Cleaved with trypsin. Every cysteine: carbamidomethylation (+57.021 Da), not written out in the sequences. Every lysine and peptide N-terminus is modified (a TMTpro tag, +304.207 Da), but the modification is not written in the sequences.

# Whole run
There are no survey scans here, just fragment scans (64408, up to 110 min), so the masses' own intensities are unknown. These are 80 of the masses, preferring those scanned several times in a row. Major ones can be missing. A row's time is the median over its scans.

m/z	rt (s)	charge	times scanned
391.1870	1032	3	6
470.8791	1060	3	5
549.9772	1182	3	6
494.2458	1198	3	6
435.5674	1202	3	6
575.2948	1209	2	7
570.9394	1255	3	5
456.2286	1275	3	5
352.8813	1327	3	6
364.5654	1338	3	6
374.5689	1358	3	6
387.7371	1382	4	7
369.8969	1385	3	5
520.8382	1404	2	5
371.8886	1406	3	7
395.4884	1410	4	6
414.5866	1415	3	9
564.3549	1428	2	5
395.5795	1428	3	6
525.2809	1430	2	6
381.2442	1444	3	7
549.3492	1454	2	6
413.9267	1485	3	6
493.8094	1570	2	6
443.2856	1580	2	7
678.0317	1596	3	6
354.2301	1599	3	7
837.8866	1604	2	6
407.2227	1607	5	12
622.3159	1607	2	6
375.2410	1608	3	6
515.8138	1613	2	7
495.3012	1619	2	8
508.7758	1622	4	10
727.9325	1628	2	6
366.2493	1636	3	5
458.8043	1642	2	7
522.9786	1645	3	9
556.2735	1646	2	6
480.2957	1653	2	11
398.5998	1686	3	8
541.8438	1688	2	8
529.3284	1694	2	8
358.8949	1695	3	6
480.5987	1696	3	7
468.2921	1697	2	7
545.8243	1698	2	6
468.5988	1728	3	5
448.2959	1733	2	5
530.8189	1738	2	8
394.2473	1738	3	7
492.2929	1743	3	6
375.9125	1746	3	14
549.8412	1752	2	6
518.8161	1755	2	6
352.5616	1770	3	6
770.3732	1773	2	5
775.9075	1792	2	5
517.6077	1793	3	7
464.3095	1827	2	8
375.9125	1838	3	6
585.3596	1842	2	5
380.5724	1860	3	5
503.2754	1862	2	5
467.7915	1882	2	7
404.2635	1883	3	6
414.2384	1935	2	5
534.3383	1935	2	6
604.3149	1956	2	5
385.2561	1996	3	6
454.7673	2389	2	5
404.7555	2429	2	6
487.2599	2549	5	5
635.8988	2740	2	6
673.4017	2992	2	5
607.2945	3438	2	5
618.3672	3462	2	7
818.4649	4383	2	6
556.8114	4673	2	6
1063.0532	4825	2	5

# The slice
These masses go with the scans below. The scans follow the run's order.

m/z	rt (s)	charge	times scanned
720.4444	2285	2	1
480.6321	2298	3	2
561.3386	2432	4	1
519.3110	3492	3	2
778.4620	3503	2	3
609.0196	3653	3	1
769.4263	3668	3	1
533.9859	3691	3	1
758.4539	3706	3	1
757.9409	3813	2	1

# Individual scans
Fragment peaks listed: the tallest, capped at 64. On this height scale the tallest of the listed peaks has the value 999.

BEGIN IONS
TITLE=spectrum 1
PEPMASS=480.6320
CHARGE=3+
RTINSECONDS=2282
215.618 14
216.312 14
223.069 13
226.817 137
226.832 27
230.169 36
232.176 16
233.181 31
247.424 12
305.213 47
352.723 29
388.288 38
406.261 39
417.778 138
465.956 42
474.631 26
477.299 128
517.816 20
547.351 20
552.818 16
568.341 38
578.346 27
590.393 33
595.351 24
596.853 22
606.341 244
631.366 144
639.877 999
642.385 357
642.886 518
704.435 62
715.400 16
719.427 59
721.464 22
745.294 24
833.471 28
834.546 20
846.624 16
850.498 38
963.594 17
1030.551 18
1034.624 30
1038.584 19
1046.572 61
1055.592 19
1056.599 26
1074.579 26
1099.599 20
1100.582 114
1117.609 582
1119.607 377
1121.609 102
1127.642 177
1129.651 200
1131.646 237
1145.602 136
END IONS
Suggested sequence: TAELNKR (confidence 99%)
Explained peaks: intact tag 305.213, y3-NH3++ 352.723, b1 406.261, y4++ 417.778, prec-H2O+++ 474.631, b2 477.299, y6++ 517.816, a3 578.346, y2-NH3 590.393, b3 606.341, y3-NH3 704.435, b4 719.427, y3 721.464, b5 833.471, y4 834.546, y5 963.594, y6 1034.624

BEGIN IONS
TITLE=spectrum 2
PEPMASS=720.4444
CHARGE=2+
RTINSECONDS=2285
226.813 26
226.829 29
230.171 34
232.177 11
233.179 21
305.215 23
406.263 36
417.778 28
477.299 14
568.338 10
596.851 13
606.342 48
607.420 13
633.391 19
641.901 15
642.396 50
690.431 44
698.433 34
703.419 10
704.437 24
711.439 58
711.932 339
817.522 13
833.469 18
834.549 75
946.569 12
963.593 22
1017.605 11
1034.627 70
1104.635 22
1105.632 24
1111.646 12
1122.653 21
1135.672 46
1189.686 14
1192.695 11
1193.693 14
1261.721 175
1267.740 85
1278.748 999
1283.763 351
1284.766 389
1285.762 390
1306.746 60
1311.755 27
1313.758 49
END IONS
The same neutral mass as scan 1, in a different charge state and at about the same time. Recurring here: scan 1's b1, b2, b3, b5, y4, y4++, y5 and y6.
Suggested sequence: TAELNKR (confidence 99%)
Explained peaks: intact tag 305.215, b1 406.263, y4++ 417.778, b2 477.299, b3 606.342, y2 607.420, b6++ 633.391, y3-NH3 704.437, prec-H2O++ 711.439, prec-NH3++ 711.932, y4-NH3 817.522, b5 833.469, y4 834.549, y5-NH3 946.569, y5 963.593, y6-NH3 1017.605, y6 1034.627

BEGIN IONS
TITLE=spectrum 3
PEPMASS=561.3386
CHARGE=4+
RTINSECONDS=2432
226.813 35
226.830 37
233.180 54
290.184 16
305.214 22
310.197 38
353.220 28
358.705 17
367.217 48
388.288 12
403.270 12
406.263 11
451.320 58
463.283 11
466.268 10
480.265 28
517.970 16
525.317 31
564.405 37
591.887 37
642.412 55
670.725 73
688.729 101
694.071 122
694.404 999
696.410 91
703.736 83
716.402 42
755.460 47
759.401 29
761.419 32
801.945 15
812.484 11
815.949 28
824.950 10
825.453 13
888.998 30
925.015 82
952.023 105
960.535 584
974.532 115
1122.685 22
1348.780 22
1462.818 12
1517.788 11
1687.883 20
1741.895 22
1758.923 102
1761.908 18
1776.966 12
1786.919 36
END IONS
Suggested sequence: TGRNPQ[+0.9840]TGKEIK (confidence 85%); anything else (confidence 15%)
Explained peaks: intact tag 305.214, b3++ 310.197, b4-NH3++ 358.705, b4++ 367.217, b1 406.263, y1 451.320, b2 463.283, b6++ 480.265, y2 564.405, y5++ 591.887, y6++ 642.412, b4-NH3 716.402, y8++ 755.460, y9++ 812.484

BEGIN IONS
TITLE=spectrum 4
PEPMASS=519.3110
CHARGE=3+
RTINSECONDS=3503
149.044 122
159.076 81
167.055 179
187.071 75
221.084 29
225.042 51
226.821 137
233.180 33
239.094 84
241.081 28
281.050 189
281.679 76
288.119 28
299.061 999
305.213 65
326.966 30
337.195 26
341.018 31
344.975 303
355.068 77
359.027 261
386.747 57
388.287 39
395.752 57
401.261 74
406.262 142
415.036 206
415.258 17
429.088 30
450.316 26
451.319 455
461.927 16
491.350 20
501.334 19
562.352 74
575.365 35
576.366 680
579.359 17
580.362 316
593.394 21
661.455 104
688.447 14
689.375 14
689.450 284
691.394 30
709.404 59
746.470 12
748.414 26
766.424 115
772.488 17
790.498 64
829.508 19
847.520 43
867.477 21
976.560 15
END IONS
Suggested sequence: TLGLTGEEK (confidence 99%)
Explained peaks: internal TG 159.076, internal GE 187.071, y2-H2O++ 281.679, internal TGE 288.119, intact tag 305.213, b1 406.262, y1 451.319, a2 491.350, b2-H2O 501.334, y2-H2O 562.352, b3 576.366, y2 580.362, a4 661.455, b4 689.450, y3-H2O 691.394, y3 709.404, y4-H2O 748.414, y4 766.424, b5-H2O 772.488, b5 790.498, b6-H2O 829.508, b6 847.520, y5 867.477, b7 976.560

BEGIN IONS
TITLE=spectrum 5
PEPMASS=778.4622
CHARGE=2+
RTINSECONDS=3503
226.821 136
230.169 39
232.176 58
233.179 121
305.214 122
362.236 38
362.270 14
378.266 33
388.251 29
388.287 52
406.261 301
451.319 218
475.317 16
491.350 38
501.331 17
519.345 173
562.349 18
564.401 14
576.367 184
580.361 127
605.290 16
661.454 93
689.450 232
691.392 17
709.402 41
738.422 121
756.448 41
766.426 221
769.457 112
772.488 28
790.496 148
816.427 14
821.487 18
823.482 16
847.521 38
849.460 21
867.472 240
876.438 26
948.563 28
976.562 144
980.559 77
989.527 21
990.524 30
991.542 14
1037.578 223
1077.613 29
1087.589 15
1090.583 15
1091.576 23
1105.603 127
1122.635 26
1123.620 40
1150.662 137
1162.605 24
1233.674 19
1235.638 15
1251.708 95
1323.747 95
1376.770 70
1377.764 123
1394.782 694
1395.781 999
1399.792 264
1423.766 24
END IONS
The same neutral mass as scan 4, at another charge and at about the same time. Recurring here: scan 4's b5, b6, b7, y1, y2, y3, y4 and y5.
Suggested sequence: TLGLTGEEK (confidence 99%)
Explained peaks: intact tag 305.214, a1 378.266, b1 406.261, y1 451.319, a2 491.350, b2-H2O 501.331, b2 519.345, y2-H2O 562.349, b3 576.367, y2 580.361, a4 661.454, b4 689.450, y3-H2O 691.392, y3 709.402, y4 766.426, prec-H2O++ 769.457, b5-H2O 772.488, b5 790.496, b6 847.521, y5-H2O 849.460, y5 867.472, a7 948.563, b7 976.562, y6 980.559, y7 1037.578, a8 1077.613, b8-H2O 1087.589, b8 1105.603, y8 1150.662

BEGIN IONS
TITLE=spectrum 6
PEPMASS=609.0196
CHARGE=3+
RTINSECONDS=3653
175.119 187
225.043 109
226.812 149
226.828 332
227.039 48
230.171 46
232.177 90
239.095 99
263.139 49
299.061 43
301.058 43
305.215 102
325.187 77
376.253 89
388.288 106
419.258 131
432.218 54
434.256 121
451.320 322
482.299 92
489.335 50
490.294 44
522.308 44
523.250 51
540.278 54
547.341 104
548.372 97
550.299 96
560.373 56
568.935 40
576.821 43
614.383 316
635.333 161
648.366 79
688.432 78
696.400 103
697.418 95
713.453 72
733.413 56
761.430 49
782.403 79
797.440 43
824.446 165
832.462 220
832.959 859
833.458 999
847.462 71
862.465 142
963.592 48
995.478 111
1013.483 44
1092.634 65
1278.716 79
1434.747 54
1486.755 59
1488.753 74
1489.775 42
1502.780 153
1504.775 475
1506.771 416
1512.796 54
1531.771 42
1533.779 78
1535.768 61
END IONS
Suggested sequence: ELWEVKQER (confidence 90%)
Explained peaks: y1 175.119, intact tag 305.215, y3 432.218, b1 434.256, y5++ 482.299, b2 547.341, y8++ 696.400, b6++ 697.418, b3 733.413, b4 862.465, y5 963.592, y6 1092.634, y7 1278.716
Probable co-eluting peptide: NTDFSGSVVYK [z=3] - y1 451.320, y2 614.383, b3 635.333, y3 713.453, b4 782.403, b7 1013.483

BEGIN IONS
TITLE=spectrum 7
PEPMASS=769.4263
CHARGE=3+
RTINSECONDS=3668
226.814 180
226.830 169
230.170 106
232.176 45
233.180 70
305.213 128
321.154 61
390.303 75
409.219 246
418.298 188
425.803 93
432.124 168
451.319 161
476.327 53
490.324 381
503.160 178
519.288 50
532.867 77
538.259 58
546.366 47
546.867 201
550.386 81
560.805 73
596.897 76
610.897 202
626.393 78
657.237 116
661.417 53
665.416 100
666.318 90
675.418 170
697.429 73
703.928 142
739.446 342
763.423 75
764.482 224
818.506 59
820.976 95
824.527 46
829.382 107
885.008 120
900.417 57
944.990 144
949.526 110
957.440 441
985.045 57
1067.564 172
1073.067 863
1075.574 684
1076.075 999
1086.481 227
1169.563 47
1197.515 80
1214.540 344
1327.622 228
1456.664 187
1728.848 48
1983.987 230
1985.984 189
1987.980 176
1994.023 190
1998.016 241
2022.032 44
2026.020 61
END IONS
Suggested sequence: LKEIQEGAYQEAYR (confidence 99%)
Explained peaks: intact tag 305.213, y2-NH3 321.154, a1 390.303, y3 409.219, b1 418.298, b2++ 425.803, b3++ 490.324, y4 538.259, b4++ 546.867, b5++ 610.897, y5 666.318, b6++ 675.418, b7++ 703.928, b8++ 739.446, prec-H2O+++ 763.423, b9++ 820.976, y6 829.382, b10++ 885.008, y7 900.417, y13++ 944.990, b11++ 949.526, y8 957.440, b12++ 985.045, y9 1086.481, y10-NH3 1197.515, y10 1214.540, y11 1327.622, y12 1456.664

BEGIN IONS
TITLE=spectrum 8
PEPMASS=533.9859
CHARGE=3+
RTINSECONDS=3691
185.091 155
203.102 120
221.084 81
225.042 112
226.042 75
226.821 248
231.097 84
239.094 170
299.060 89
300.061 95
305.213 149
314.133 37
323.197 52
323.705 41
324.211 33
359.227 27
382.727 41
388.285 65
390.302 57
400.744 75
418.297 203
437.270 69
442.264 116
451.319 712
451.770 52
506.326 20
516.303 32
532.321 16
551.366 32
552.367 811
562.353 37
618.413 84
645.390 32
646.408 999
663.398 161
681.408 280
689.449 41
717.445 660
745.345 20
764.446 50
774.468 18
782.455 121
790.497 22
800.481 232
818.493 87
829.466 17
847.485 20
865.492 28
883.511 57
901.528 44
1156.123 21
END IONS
Suggested sequence: IDLATTETK (confidence 99%)
Explained peaks: internal TT-H2O 185.091, internal TT 203.102, internal TE 231.097, intact tag 305.213, y4-H2O++ 382.727, a1 390.302, b1 418.297, y1 451.319, y2 552.367, a3 618.413, b3 646.408, y3-H2O 663.398, y3 681.408, a4 689.449, b4 717.445, y4-H2O 764.446, y4 782.455, a5 790.497, b5-H2O 800.481, b5 818.493, y5-H2O 865.492, y5 883.511, b6-H2O 901.528

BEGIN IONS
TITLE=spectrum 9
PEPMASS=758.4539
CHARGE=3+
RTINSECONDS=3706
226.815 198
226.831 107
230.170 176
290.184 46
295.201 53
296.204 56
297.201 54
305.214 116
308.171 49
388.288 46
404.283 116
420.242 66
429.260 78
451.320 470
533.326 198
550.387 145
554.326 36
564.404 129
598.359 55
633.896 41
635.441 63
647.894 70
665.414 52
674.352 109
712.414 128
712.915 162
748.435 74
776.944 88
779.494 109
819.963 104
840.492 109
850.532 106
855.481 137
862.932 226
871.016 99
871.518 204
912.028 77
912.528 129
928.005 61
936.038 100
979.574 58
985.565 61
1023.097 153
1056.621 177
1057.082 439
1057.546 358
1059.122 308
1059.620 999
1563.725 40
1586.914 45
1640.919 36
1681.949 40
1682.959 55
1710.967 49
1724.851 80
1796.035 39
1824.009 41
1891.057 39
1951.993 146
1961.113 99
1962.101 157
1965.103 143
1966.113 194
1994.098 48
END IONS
Suggested sequence: VEPARPVAAVEAGSALK (confidence 99%)
Explained peaks: intact tag 305.214, b1 404.283, b5++ 429.260, y1 451.320, b2 533.326, b8-NH3++ 554.326, y2 564.404, b9++ 598.359, y3 635.441, b10++ 647.894, b11++ 712.414, b11++ M+1 712.915, y5 779.494, b14++ 819.963, b5-NH3 840.492, y6 850.532, b15++ 855.481, y15++ 871.016, y15++ M+1 871.518, b16++ 912.028, b16++ M+1 912.528, y7 979.574

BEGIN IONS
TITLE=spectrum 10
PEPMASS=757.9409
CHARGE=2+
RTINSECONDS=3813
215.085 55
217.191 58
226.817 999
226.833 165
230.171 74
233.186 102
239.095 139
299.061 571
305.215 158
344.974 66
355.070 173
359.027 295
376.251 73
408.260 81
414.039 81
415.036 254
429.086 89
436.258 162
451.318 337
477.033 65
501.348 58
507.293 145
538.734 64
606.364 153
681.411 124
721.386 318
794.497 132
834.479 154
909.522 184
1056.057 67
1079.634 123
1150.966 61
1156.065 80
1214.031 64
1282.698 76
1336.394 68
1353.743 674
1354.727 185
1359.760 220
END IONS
Suggested sequence: MAVDITEK (confidence 99%)
Explained peaks: intact tag 305.215, a1 408.260, b1 436.258, y1 451.318, b2 507.293, b3 606.364, y3 681.411, b4 721.386, y4 794.497, b5 834.479, y5 909.522, y7 1079.634

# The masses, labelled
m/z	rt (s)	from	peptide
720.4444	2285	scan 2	TAELNKR
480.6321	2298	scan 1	TAELNKR
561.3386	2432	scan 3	TGRNPQ[+0.9840]TGKEIK
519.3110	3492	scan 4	TLGLTGEEK
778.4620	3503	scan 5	TLGLTGEEK
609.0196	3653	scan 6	ELWEVKQER
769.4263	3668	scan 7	LKEIQEGAYQEAYR
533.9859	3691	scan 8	IDLATTETK
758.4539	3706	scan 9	VEPARPVAAVEAGSALK
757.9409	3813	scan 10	MAVDITEK